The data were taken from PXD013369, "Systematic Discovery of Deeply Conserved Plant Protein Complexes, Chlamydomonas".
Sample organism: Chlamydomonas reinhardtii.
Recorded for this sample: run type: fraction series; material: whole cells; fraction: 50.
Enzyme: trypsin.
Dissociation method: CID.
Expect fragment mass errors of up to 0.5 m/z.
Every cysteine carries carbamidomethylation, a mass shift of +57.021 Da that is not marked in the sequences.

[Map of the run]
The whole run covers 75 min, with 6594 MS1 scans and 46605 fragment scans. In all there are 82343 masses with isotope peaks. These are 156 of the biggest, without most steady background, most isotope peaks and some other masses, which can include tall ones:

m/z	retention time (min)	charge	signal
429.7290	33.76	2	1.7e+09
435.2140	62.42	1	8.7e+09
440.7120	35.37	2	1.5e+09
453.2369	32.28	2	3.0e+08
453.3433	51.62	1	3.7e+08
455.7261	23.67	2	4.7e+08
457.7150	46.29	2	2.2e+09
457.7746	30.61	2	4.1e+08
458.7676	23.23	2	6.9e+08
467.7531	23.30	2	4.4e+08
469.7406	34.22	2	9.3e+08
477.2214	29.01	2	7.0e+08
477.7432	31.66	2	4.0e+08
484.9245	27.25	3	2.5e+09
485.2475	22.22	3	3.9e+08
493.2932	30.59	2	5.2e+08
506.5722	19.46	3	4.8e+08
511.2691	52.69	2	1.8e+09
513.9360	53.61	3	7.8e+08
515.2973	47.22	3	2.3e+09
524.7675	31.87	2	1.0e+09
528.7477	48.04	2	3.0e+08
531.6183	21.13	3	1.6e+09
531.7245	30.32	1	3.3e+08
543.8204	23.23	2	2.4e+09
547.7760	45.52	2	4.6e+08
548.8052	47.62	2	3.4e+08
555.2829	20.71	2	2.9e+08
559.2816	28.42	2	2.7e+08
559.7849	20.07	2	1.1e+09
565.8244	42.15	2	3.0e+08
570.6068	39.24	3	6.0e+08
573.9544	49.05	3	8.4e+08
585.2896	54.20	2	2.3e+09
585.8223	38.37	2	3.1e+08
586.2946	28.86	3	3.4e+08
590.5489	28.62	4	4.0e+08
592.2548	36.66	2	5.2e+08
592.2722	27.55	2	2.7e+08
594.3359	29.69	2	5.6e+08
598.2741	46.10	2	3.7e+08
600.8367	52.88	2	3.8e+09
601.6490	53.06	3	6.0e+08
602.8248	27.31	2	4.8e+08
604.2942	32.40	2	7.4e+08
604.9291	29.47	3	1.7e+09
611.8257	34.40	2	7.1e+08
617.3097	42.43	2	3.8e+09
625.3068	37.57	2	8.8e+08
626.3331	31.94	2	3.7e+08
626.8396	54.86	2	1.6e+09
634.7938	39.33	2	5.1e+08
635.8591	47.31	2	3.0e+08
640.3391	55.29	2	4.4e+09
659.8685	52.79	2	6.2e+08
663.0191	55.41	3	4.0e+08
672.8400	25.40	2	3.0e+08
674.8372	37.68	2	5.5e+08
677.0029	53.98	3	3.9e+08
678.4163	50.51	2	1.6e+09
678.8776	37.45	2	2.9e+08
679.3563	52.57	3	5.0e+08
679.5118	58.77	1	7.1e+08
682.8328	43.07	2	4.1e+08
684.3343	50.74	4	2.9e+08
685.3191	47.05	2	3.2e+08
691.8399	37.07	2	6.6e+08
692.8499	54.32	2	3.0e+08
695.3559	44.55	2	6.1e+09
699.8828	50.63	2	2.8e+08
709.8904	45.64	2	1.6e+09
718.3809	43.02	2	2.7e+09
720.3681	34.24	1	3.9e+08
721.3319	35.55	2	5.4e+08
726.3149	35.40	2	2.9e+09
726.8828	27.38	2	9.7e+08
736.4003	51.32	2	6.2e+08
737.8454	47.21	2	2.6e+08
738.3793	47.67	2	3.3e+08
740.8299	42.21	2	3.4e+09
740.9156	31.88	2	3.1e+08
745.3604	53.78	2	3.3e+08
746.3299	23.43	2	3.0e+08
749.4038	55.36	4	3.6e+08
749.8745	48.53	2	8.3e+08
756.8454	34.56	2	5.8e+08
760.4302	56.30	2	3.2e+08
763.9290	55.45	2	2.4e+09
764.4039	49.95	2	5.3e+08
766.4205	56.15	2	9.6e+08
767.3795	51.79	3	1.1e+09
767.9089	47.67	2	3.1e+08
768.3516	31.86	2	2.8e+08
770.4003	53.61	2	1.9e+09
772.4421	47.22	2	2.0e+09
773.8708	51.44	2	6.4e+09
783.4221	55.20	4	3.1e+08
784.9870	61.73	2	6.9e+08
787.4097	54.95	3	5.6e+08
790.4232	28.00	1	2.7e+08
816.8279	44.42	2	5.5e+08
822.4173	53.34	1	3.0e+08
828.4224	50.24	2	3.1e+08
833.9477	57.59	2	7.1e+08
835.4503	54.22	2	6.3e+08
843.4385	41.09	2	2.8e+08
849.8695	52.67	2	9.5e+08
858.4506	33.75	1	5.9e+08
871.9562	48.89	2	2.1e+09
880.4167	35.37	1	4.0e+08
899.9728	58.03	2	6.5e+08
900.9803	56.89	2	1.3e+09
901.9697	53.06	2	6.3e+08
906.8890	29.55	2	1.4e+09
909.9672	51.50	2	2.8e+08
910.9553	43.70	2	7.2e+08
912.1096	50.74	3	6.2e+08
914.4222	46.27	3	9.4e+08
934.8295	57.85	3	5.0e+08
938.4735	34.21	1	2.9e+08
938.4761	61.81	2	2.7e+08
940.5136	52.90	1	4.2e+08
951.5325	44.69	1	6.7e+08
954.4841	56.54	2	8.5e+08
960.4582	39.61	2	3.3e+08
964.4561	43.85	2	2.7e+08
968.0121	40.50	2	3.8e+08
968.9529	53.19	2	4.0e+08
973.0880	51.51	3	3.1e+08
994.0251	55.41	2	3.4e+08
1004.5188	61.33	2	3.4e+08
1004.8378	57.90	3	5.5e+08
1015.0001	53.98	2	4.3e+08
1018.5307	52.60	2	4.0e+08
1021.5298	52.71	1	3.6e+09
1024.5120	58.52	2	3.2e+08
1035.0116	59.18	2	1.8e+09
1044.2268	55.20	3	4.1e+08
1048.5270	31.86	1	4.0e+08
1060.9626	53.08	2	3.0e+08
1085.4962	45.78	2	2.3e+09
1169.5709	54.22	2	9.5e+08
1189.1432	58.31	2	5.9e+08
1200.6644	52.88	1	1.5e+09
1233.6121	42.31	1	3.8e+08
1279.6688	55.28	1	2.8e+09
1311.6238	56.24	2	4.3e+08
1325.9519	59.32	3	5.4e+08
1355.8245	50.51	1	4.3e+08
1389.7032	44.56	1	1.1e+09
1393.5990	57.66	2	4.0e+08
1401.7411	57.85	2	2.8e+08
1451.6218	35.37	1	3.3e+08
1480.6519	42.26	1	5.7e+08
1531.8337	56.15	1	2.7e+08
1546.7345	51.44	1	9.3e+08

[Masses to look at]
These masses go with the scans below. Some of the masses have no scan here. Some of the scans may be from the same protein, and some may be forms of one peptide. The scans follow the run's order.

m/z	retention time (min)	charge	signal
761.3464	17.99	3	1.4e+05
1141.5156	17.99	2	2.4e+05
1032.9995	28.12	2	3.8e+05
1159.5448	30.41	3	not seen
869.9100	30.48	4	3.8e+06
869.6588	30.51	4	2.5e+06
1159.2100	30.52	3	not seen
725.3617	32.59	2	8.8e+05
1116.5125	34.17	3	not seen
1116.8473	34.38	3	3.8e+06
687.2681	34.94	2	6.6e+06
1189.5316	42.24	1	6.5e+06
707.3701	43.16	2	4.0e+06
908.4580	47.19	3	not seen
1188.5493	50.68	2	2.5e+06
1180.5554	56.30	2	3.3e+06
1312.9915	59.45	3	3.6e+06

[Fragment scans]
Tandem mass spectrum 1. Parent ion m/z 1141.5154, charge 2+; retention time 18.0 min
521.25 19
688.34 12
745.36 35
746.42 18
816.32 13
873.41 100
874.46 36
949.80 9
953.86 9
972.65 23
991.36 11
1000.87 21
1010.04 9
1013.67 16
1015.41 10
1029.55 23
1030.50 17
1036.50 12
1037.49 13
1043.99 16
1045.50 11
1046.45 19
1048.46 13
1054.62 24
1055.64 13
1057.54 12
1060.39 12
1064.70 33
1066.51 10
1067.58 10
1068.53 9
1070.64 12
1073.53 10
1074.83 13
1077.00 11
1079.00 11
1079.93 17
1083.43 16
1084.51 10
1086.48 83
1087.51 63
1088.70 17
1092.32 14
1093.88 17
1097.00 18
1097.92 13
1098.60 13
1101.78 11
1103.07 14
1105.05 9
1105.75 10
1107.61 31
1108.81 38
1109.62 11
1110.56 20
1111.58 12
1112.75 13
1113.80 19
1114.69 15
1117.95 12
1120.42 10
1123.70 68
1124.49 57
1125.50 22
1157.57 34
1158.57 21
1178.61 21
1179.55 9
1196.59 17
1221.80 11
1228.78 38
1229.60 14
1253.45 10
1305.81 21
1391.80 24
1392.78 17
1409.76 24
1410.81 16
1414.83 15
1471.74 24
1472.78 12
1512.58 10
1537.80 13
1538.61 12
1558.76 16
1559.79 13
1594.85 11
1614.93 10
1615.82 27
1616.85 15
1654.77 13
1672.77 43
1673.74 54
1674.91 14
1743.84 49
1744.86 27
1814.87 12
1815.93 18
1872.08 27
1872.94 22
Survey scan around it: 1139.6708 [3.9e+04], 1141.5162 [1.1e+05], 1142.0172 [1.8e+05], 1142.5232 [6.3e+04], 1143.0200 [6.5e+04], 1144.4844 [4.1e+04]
Peptide call: GPGAGAGAAGGSGGEAAGGVGAGGGGGGGGGGR
Confidence in the match: 99%
Also possible: none
Assigned peaks:
- 688.34: y10
- 745.36: y11
- 816.32: y12
- 873.41: y13
- 1029.55: y15
- 1086.48: y16
- 1157.57: y17
- 1228.78: y18
- 1414.83: y20
- 1471.74: y21
- 1558.76: y22
- 1615.82: y23
- 1672.77: y24
- 1743.84: y25
- 1814.87: y26
- 1064.70: y31++
- 1054.62: b15
- 1196.59: b17
- 1409.76: b20
- 1537.80: b22
- 1594.85: b23
- 1654.77: y24-H2O
- 521.25: b8-H2O
- 1036.50: b15-H2O
- 1107.61: b16-H2O
- 1178.61: b17-H2O
- 746.42: y11 isotope
- 874.46: y13 isotope
- 1030.50: y15 isotope
- 1055.64: b15 isotope
- 1087.51: y16 isotope
- 1158.57: y17 isotope
- 1179.55: b17-H2O isotope
- 1229.60: y18 isotope
- 1410.81: b20 isotope
- 1472.78: y21 isotope
- 1538.61: b22 isotope
- 1559.79: y22 isotope
- 1616.85: y23 isotope
- 1673.74: y24 isotope
- 1744.86: y25 isotope

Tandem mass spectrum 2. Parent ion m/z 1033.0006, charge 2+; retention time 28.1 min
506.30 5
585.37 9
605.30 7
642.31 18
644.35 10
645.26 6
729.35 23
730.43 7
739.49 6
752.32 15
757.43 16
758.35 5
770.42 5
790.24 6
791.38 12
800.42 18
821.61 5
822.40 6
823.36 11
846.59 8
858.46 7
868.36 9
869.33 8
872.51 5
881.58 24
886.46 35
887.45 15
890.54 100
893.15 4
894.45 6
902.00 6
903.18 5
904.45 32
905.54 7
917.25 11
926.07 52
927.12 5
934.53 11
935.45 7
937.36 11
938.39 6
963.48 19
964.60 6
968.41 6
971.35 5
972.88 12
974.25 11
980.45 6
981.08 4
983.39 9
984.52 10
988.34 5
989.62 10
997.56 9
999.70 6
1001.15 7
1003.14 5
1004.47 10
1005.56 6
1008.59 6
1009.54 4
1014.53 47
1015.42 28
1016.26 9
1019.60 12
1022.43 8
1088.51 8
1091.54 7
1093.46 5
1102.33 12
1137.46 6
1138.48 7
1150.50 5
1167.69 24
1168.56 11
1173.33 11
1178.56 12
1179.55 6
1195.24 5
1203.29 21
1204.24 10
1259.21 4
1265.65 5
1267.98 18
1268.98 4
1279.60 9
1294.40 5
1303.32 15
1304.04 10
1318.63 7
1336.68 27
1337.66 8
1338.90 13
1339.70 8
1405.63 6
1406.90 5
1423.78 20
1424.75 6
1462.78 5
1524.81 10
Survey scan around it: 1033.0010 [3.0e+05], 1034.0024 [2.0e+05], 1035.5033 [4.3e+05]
Peptide call: TLAPSATSGTSQYASGPGQQR
Confidence in the match: 99%
Also possible: none
Assigned peaks:
- 585.37: y5
- 800.42: y8
- 963.48: y9
- 1091.54: y10
- 1178.56: y11
- 1279.60: y12
- 1524.81: y15
- 890.54: y18++
- 926.07: y19++
- 1265.65: b13
- 1462.78: b16-H2O
- 642.31: y6 or b7
- 729.35: y7 or b8
- 1336.68: y13 or b14
- 1423.78: y14 or b15
- 964.60: y9 isotope
- 1179.55: y11 isotope

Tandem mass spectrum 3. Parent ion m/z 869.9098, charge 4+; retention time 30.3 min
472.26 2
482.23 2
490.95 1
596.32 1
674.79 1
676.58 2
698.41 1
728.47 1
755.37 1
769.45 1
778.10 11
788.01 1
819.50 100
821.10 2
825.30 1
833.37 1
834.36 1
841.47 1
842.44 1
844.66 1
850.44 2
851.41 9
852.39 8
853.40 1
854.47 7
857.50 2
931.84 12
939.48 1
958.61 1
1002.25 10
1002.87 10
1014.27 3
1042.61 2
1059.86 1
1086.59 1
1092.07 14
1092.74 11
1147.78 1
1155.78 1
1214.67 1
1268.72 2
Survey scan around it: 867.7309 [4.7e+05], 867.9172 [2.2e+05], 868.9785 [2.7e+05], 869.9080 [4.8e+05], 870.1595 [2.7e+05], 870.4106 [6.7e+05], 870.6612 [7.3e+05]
Peptide call: TTPGDPDPEQKPGEPPEEPEAPAEPGAPEPERK as its M+1 isotope
Confidence in the match: 90%
Also possible: none
Assigned peaks:
- 1014.27: y19++
- 676.58: y19+++
- 931.84: y26+++
- 1002.25: y28+++
- 1092.07: y31+++

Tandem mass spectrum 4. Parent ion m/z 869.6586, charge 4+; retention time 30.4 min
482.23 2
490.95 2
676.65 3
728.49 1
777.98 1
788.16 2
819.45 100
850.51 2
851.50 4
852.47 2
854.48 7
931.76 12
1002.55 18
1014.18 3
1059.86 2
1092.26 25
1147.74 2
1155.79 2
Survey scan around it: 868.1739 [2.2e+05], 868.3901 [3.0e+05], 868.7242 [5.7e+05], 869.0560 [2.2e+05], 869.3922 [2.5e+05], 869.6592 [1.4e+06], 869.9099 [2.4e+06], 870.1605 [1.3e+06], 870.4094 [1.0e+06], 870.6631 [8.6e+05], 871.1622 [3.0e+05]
Peptide call: TTPGDPDPEQKPGEPPEEPEAPAEPGAPEPERK
Confidence in the match: 90%
Also possible: none
Assigned peaks:
- 1014.18: y19++
- 676.65: y19+++
- 931.76: y26+++
- 1002.55: y28+++
- 1092.26: y31+++

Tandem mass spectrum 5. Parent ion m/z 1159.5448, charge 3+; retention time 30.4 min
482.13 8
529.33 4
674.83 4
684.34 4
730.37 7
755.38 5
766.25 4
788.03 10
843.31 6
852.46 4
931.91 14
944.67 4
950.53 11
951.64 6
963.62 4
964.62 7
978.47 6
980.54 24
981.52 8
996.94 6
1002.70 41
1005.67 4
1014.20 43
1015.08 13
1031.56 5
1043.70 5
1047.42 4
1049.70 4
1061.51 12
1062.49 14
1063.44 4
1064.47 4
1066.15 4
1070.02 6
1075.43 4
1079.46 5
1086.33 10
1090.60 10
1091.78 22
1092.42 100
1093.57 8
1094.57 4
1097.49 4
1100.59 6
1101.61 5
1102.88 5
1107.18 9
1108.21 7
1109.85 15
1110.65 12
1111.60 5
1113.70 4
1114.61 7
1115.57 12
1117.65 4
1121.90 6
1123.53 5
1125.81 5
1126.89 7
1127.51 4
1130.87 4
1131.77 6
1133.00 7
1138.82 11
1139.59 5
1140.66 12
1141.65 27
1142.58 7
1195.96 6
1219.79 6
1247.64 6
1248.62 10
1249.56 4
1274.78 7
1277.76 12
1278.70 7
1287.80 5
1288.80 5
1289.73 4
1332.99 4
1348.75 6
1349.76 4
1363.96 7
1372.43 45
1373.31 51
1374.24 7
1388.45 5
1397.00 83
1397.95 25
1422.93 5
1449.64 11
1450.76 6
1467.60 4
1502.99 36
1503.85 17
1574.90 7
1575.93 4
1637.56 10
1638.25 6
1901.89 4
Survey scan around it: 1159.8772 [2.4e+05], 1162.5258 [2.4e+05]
Peptide call: TTPGDPDPEQKPGEPPEEPEAPAEPGAPEPERK as its M+1 isotope
Confidence in the match: 90%
Also possible: none
Assigned peaks:
- 529.33: y4
- 755.38: y6
- 980.54: y9
- 1109.85: y10
- 1277.76: y12
- 1348.75: y13
- 1574.90: y15
- 788.03: y15++
- 852.46: y16++
- 1014.20: y19++
- 1107.18: y21++
- 1219.79: y23++
- 1397.00: y26++
- 931.91: y26+++
- 1502.99: y28++
- 1637.56: y31++
- 684.34: b7
- 1449.64: b14
- 1901.89: b18
- 1248.62: b24++
- 981.52: y9 isotope
- 1278.70: y12 isotope
- 1349.76: y13 isotope
- 1450.76: b14 isotope
- 1575.93: y15 isotope

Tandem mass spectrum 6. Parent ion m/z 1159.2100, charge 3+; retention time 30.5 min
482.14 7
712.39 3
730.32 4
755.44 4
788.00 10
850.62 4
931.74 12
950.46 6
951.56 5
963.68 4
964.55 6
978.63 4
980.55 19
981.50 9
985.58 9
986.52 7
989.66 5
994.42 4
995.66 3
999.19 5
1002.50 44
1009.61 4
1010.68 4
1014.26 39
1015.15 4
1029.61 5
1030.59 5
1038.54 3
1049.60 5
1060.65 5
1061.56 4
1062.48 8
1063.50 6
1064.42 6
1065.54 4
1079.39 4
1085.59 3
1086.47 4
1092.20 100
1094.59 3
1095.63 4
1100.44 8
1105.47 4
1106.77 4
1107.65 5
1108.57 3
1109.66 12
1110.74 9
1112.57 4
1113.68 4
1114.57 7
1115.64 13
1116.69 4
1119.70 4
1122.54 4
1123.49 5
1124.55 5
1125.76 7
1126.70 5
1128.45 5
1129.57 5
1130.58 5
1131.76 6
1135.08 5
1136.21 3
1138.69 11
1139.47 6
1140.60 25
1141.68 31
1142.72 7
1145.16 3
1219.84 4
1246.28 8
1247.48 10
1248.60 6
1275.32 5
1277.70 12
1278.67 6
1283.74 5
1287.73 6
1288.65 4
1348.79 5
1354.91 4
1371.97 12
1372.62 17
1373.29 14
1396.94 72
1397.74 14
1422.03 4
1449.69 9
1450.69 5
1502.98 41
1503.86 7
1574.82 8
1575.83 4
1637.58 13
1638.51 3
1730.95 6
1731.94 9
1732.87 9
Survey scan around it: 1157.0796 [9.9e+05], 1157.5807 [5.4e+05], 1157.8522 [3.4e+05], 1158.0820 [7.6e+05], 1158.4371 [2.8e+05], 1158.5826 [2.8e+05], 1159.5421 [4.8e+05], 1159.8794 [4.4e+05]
Same neutral mass as scan 4, at another charge and at about the same time. Recurring here: scan 4's y19++, y26+++, y28+++ and y31+++.
Peptide call: TTPGDPDPEQKPGEPPEEPEAPAEPGAPEPERK
Confidence in the match: 90%
Also possible: none
Assigned peaks:
- 755.44: y6
- 980.55: y9
- 1109.66: y10
- 1277.70: y12
- 1348.79: y13
- 1574.82: y15
- 788.00: y15++
- 1014.26: y19++
- 1219.84: y23++
- 1283.74: y24++
- 1396.94: y26++
- 931.74: y26+++
- 1502.98: y28++
- 1002.50: y28+++
- 1637.58: y31++
- 1092.20: y31+++
- 1038.54: b10
- 1449.69: b14
- 1100.44: b21++
- 1138.69: a11
- 981.50: y9 isotope
- 1110.74: y10 isotope
- 1278.67: y12 isotope
- 1450.69: b14 isotope
- 1575.83: y15 isotope

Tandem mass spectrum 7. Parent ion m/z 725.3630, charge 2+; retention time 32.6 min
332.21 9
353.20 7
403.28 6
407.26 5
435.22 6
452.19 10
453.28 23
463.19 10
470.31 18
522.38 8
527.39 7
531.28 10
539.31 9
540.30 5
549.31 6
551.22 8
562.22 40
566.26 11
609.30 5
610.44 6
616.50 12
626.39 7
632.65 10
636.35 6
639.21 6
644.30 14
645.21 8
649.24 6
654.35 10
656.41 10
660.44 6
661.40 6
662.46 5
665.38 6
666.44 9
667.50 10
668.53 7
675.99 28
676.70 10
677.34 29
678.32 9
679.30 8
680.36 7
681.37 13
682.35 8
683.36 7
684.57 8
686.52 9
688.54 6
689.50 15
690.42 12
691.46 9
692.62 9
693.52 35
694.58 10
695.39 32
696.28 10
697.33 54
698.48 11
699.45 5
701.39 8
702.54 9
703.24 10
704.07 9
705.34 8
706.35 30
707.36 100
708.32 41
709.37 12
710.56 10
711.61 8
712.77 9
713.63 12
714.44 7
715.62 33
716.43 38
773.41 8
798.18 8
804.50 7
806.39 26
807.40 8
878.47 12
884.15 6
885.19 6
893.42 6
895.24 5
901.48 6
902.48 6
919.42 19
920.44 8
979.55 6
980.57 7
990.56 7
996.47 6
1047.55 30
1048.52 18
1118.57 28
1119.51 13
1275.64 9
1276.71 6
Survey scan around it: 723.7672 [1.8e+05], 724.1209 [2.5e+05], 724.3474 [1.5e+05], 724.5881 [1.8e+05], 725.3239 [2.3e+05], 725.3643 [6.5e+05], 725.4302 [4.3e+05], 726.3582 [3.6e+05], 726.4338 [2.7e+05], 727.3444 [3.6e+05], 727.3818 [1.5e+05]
Peptide call: M[Oxidation]ALAGALEQM[Oxidation]QVR
Confidence in the match: 99%
Also possible: none
Assigned peaks:
- 549.31: y4
- 677.34: y5
- 806.39: y6
- 919.42: y7
- 990.56: y8
- 1047.55: y9
- 1118.57: y10
- 616.50: y11++
- 332.21: b3
- 403.28: b4
- 644.30: b7
- 773.41: b8
- 1275.64: b12
- 626.39: b7-H2O
- 531.28: b6 or y4-H2O
- 716.43: precursor-H2O++
- 678.32: y5 isotope
- 807.40: y6 isotope
- 920.44: y7 isotope
- 1119.51: y10 isotope
- 1276.71: b12 isotope

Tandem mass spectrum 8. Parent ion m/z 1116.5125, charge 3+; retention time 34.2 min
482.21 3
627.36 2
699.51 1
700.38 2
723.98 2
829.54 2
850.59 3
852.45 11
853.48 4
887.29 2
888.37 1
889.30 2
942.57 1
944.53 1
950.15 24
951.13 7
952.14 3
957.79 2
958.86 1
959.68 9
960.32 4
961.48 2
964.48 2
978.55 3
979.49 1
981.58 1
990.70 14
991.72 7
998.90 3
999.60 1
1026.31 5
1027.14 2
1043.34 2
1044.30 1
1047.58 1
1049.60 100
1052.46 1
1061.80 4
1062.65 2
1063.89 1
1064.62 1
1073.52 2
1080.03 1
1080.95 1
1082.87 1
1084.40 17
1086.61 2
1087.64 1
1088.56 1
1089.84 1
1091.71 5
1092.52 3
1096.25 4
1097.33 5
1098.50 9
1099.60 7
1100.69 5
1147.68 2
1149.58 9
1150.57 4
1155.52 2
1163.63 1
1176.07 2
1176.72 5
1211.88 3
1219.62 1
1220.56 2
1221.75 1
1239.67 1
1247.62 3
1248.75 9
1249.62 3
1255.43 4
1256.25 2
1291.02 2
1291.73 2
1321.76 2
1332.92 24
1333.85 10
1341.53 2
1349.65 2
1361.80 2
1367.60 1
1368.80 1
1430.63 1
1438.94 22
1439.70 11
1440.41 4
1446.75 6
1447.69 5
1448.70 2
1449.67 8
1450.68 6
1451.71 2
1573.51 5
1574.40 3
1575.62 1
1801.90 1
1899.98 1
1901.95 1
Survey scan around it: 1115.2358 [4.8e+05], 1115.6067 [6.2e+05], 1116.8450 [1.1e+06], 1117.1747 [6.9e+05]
Relative to scan 4, this peptide measures about 128.09 Da lighter. Moved by the same mass, divided by the ion's charge: that scan's y19++ to 950.15 (y18++ here), y28+++ to 959.68 (y27+++ here), y31+++ to 1049.60 (y30+++ here).
Peptide call: TTPGDPDPEQKPGEPPEEPEAPAEPGAPEPER
Confidence in the match: 99%
Also possible: none
Assigned peaks:
- 627.36: y5
- 852.45: y8
- 1149.58: y11
- 1220.56: y12
- 1446.75: y14
- 723.98: y14++
- 950.15: y18++
- 1332.92: y25++
- 1438.94: y27++
- 959.68: y27+++
- 1573.51: y30++
- 1049.60: y30+++
- 1449.67: b14
- 1248.75: b24++
- 853.48: y8 isotope
- 1150.57: y11 isotope
- 1221.75: y12 isotope
- 1447.69: y14 isotope
- 1450.68: b14 isotope

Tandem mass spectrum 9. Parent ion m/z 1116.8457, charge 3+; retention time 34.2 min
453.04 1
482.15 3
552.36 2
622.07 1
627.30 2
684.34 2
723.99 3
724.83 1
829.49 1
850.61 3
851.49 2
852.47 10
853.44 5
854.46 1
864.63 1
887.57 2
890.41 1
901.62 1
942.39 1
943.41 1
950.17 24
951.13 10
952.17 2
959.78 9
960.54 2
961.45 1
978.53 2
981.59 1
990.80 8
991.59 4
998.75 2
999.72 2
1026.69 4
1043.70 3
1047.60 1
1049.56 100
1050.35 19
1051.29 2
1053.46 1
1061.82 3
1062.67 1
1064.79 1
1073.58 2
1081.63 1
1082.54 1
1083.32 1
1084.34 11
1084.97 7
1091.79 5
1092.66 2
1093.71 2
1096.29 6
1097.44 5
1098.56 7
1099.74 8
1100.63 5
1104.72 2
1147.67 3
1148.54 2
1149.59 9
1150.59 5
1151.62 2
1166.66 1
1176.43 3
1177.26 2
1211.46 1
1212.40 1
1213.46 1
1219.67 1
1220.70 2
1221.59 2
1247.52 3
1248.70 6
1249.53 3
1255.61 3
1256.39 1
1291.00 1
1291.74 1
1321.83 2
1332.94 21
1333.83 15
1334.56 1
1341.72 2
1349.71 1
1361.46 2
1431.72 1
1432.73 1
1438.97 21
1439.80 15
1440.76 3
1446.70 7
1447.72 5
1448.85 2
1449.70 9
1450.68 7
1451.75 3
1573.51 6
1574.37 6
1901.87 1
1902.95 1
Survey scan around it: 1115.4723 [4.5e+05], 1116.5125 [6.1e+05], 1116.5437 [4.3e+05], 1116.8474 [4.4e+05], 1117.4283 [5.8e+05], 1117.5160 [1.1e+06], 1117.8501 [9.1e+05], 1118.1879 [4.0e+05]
Peptide call: TTPGDPDPEQKPGEPPEEPEAPAEPGAPEPER as its M+1 isotope
Confidence in the match: 90%
Also possible: none
Assigned peaks:
- 852.47: y8
- 1149.59: y11
- 1220.70: y12
- 1446.70: y14
- 723.99: y14++
- 950.17: y18++
- 1332.94: y25++
- 1438.97: y27++
- 959.78: y27+++
- 1573.51: y30++
- 1049.56: y30+++
- 1449.70: b14
- 1099.74: b21++
- 1248.70: b24++
- 990.80: b19-H2O++
- 853.44: y8 isotope
- 1150.59: y11 isotope
- 1221.59: y12 isotope
- 1447.72: y14 isotope
- 1450.68: b14 isotope

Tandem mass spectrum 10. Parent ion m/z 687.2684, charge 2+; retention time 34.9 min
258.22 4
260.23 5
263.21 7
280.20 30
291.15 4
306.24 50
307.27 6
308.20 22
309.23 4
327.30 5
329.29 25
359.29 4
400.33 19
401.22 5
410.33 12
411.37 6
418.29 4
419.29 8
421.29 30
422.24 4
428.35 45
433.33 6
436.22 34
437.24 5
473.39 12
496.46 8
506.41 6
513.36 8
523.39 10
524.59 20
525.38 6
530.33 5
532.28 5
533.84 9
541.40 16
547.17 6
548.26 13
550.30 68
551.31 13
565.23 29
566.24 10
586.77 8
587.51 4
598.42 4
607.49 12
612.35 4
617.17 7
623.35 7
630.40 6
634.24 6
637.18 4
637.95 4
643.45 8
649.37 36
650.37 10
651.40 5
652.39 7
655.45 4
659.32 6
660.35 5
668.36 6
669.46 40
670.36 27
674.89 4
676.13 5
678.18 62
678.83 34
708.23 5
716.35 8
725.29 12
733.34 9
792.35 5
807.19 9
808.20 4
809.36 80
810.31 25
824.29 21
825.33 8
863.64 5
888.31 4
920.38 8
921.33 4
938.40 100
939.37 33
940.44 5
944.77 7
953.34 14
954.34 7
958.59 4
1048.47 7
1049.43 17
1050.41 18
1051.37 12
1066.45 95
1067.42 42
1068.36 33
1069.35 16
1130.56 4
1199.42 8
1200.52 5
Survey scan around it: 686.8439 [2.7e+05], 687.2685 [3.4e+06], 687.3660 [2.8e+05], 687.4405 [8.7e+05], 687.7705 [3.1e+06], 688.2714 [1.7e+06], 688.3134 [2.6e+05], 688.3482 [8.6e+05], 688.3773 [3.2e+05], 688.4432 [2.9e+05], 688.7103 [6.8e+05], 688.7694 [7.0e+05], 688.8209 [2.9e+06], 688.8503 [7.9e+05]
Peptide call: CFQECVEDMR
Confidence in the match: 99%
Also possible: none
Assigned peaks:
- 306.24: y2
- 421.29: y3
- 550.30: y4
- 649.37: y5
- 809.36: y6
- 938.40: y7
- 1066.45: y8
- 533.84: y8++
- 607.49: y9++
- 308.20: b2
- 436.22: b3
- 565.23: b4
- 725.29: b5
- 824.29: b6
- 953.34: b7
- 1199.42: b9
- 532.28: y4-H2O
- 792.35: y6-NH3
- 920.38: y7-H2O
- 1048.47: y8-H2O
- 1049.43: y8-NH3
- 418.29: b3-H2O
- 419.29: b3-NH3
- 547.17: b4-H2O
- 548.26: b4-NH3
- 708.23: b5-NH3
- 1050.41: b8-H2O
- 280.20: a2
- 678.18: precursor-H2O++
- 422.24: y3 isotope
- 437.24: b3 isotope
- 551.31: y4 isotope
- 566.24: b4 isotope
- 650.37: y5 isotope
- 810.31: y6 isotope
- 825.33: b6 isotope
- 939.37: y7 isotope
- 954.34: b7 isotope
- 1067.42: y8 isotope
- 1200.52: b9 isotope

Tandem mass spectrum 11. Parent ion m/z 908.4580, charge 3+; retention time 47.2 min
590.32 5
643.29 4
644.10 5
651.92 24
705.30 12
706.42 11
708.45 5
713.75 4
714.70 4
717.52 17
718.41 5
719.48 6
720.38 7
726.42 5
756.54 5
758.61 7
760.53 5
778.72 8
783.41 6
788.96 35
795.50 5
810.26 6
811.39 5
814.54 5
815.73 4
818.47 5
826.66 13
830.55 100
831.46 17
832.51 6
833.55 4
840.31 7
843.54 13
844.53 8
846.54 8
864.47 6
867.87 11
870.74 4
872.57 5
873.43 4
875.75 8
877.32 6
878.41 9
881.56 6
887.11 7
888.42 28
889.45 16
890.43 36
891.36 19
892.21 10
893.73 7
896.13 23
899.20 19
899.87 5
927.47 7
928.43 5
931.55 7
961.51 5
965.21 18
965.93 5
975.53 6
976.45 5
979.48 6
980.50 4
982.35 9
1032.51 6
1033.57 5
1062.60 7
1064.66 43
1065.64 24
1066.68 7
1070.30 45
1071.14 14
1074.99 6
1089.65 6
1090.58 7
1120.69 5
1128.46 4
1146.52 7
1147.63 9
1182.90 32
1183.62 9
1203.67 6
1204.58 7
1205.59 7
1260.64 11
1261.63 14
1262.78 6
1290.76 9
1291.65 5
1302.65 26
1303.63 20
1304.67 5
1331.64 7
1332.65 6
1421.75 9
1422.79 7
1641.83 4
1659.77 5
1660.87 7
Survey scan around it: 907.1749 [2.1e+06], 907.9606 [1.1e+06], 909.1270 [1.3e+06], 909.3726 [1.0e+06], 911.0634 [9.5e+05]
Peptide call: VFLPKPLPGDPEMPDEELEESAKR
Confidence in the match: 99%
Also possible: none
Assigned peaks:
- 590.32: y5
- 719.48: y6
- 961.51: y8
- 1090.58: y9
- 1302.65: y11
- 651.92: y11++
- 717.52: y12++
- 1659.77: y14
- 830.55: y14++
- 965.21: y17++
- 1070.30: y19++
- 1182.90: y21++
- 788.96: y21+++
- 826.66: y22+++
- 795.50: b7
- 1064.66: b10
- 1290.76: b12
- 1421.75: b13
- 931.55: b9-H2O
- 1065.64: b10 isotope
- 1291.65: b12 isotope
- 1303.63: y11 isotope
- 1422.79: b13 isotope

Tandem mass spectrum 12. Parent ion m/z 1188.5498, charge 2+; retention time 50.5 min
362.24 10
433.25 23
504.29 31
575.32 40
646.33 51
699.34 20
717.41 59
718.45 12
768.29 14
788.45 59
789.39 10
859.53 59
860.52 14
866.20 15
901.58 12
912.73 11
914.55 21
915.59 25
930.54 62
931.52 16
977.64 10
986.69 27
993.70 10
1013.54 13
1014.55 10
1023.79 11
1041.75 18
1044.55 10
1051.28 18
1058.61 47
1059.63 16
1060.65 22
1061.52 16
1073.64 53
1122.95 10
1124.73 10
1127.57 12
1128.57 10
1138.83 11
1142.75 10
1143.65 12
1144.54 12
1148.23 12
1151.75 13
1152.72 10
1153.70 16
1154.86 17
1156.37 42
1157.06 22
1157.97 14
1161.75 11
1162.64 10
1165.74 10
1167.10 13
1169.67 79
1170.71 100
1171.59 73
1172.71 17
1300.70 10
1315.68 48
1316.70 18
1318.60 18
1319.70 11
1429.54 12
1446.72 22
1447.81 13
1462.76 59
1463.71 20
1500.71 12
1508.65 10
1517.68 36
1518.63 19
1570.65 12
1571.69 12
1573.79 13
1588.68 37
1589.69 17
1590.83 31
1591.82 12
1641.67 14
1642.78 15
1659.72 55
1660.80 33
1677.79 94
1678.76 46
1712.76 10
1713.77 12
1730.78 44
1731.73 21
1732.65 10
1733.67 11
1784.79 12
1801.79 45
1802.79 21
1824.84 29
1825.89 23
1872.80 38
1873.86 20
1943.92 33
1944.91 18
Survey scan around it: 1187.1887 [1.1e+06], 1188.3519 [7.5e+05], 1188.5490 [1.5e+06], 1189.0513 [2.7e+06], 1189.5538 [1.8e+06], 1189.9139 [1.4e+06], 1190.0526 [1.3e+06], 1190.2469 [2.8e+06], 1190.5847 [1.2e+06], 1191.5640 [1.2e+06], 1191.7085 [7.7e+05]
Peptide call: FQEFFSQM[Oxidation]EQQAAAAAAAAGTGK
Confidence in the match: 99%
Also possible: none
Assigned peaks:
- 362.24: y4
- 433.25: y5
- 504.29: y6
- 575.32: y7
- 646.33: y8
- 717.41: y9
- 788.45: y10
- 859.53: y11
- 930.54: y12
- 1058.61: y13
- 1315.68: y15
- 1462.76: y16
- 1590.83: y17
- 1677.79: y18
- 1824.84: y19
- 986.69: y20++
- 1051.28: y21++
- 699.34: b5
- 914.55: b7
- 1318.60: b10
- 1446.72: b11
- 1517.68: b12
- 1588.68: b13
- 1659.72: b14
- 1730.78: b15
- 1801.79: b16
- 1872.80: b17
- 1943.92: b18
- 1573.79: y17-NH3
- 768.29: b6-H2O
- 1429.54: b11-NH3
- 1500.71: b12-NH3
- 1570.65: b13-H2O
- 1571.69: b13-NH3
- 1641.67: b14-H2O
- 1712.76: b15-H2O
- 1713.77: b15-NH3
- 1784.79: b16-NH3
- 718.45: y9 isotope
- 789.39: y10 isotope
- 860.52: y11 isotope
- 931.52: y12 isotope
- 1059.63: y13 isotope
- 1316.70: y15 isotope
- 1319.70: b10 isotope
- 1447.81: b11 isotope
- 1463.71: y16 isotope
- 1518.63: b12 isotope
- 1589.69: b13 isotope
- 1591.82: y17 isotope
- 1642.78: b14-H2O isotope
- 1660.80: b14 isotope
- 1678.76: y18 isotope
- 1731.73: b15 isotope
- 1802.79: b16 isotope
- 1825.89: y19 isotope
- 1873.86: b17 isotope
- 1944.91: b18 isotope

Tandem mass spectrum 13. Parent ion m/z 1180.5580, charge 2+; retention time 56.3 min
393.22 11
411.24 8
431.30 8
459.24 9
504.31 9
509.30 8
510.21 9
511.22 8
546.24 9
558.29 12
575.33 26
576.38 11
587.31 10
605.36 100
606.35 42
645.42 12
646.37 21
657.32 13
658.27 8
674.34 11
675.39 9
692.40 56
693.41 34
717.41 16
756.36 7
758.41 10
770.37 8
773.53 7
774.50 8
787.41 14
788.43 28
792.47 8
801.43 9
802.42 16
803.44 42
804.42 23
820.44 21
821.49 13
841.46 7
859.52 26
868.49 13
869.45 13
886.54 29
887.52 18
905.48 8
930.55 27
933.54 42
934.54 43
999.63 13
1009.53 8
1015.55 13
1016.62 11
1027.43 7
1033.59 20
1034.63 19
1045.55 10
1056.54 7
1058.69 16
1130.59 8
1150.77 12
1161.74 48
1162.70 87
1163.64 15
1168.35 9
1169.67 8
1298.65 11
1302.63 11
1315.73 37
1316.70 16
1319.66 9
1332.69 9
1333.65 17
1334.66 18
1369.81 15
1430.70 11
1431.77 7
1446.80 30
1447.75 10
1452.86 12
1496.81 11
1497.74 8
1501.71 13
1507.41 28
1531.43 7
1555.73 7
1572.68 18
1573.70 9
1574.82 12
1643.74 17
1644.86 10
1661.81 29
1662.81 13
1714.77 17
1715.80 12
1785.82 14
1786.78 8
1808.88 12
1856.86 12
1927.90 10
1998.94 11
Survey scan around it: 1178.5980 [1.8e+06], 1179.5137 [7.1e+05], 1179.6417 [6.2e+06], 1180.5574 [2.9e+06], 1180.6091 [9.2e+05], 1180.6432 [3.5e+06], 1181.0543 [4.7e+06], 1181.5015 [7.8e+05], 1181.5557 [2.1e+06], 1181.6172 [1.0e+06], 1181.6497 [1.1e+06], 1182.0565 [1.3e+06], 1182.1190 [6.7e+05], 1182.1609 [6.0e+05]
Compared with scan 12, this peptide measures about 15.98 Da lighter. Shared peaks include that scan's y7, y8, y9, y10, y11, y12, y13 and y15. Shifted by that mass: scan 12's b10 to 1302.63, b11 to 1430.70, b12 to 1501.71, b13 to 1572.68, b14 to 1643.74.
Peptide call: FQEFFSQMEQQAAAAAAAAGTGK
Confidence in the match: 99%
Also possible: none
Assigned peaks:
- 504.31: y6
- 575.33: y7
- 646.37: y8
- 717.41: y9
- 788.43: y10
- 859.52: y11
- 930.55: y12
- 1058.69: y13
- 1315.73: y15
- 1446.80: y16
- 1574.82: y17
- 1661.81: y18
- 1808.88: y19
- 1045.55: b8
- 1302.63: b10
- 1430.70: b11
- 1501.71: b12
- 1572.68: b13
- 1643.74: b14
- 1714.77: b15
- 1785.82: b16
- 1856.86: b17
- 1927.90: b18
- 1998.94: b19
- 558.29: y7-NH3
- 770.37: y10-H2O
- 841.46: y11-H2O
- 1298.65: y15-NH3
- 1027.43: b8-H2O
- 1555.73: b13-NH3
- 758.41: a6
- 886.54: a7
- 576.38: y7 isotope
- 1316.70: y15 isotope
- 1431.77: b11 isotope
- 1447.75: y16 isotope
- 1573.70: b13 isotope
- 1644.86: b14 isotope
- 1662.81: y18 isotope
- 1715.80: b15 isotope
- 1786.78: b16 isotope

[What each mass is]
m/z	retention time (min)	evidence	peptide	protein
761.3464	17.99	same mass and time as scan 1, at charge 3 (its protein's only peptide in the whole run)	GPGAGAGAAGGSGGEAAGGVGAGGGGGGGGGGR	Elongator complex protein 5 (A0A2K3E2B5) (rests on one peptide)
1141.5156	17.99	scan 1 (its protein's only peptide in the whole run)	GPGAGAGAAGGSGGEAAGGVGAGGGGGGGGGGR	Elongator complex protein 5 (A0A2K3E2B5) (rests on one peptide)
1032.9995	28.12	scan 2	TLAPSATSGTSQYASGPGQQR	Uncharacterized protein (A0A2K3DCU6)
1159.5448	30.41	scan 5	TTPGDPDPEQKPGEPPEEPEAPAEPGAPEPERK as its M+1 isotope	Uncharacterized protein (A0A2K3DK36)
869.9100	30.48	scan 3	TTPGDPDPEQKPGEPPEEPEAPAEPGAPEPERK as its M+1 isotope	Uncharacterized protein (A0A2K3DK36)
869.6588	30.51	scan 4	TTPGDPDPEQKPGEPPEEPEAPAEPGAPEPERK	Uncharacterized protein (A0A2K3DK36)
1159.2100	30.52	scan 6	TTPGDPDPEQKPGEPPEEPEAPAEPGAPEPERK	Uncharacterized protein (A0A2K3DK36)
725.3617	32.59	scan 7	M[Oxidation]ALAGALEQM[Oxidation]QVR	Mitochondrial import inner membrane translocase subunit (A8HQS2)
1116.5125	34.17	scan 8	TTPGDPDPEQKPGEPPEEPEAPAEPGAPEPER	Uncharacterized protein (A0A2K3DK36)
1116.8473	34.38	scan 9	TTPGDPDPEQKPGEPPEEPEAPAEPGAPEPER as its M+1 isotope	Uncharacterized protein (A0A2K3DK36)
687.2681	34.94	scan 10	CFQECVEDMR	Mitochondrial import inner membrane translocase subunit (A8HQS2)
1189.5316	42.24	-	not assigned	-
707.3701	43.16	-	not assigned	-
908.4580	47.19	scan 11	VFLPKPLPGDPEMPDEELEESAKR	Uncharacterized protein (A0A2K3DK36)
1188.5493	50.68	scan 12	FQEFFSQM[Oxidation]EQQAAAAAAAAGTGK	Mitochondrial import inner membrane translocase subunit (A8HQS2)
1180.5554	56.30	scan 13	FQEFFSQMEQQAAAAAAAAGTGK	Mitochondrial import inner membrane translocase subunit (A8HQS2)
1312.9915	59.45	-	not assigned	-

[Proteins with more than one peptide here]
- Scans 3, 4, 5, 6, 8, 9 and 11: 3 peptides of Uncharacterized protein (CHLRE_07g334600v5, A0A2K3DK36). These scans cover residues 18-74 of its 82 residues.
- Scans 7, 10, 12 and 13: 3 peptides of Mitochondrial import inner membrane translocase subunit (CHLRE_01g033400v5, A8HQS2). These scans cover residues 17-29, 42-51 and 81-103 of its 103 residues.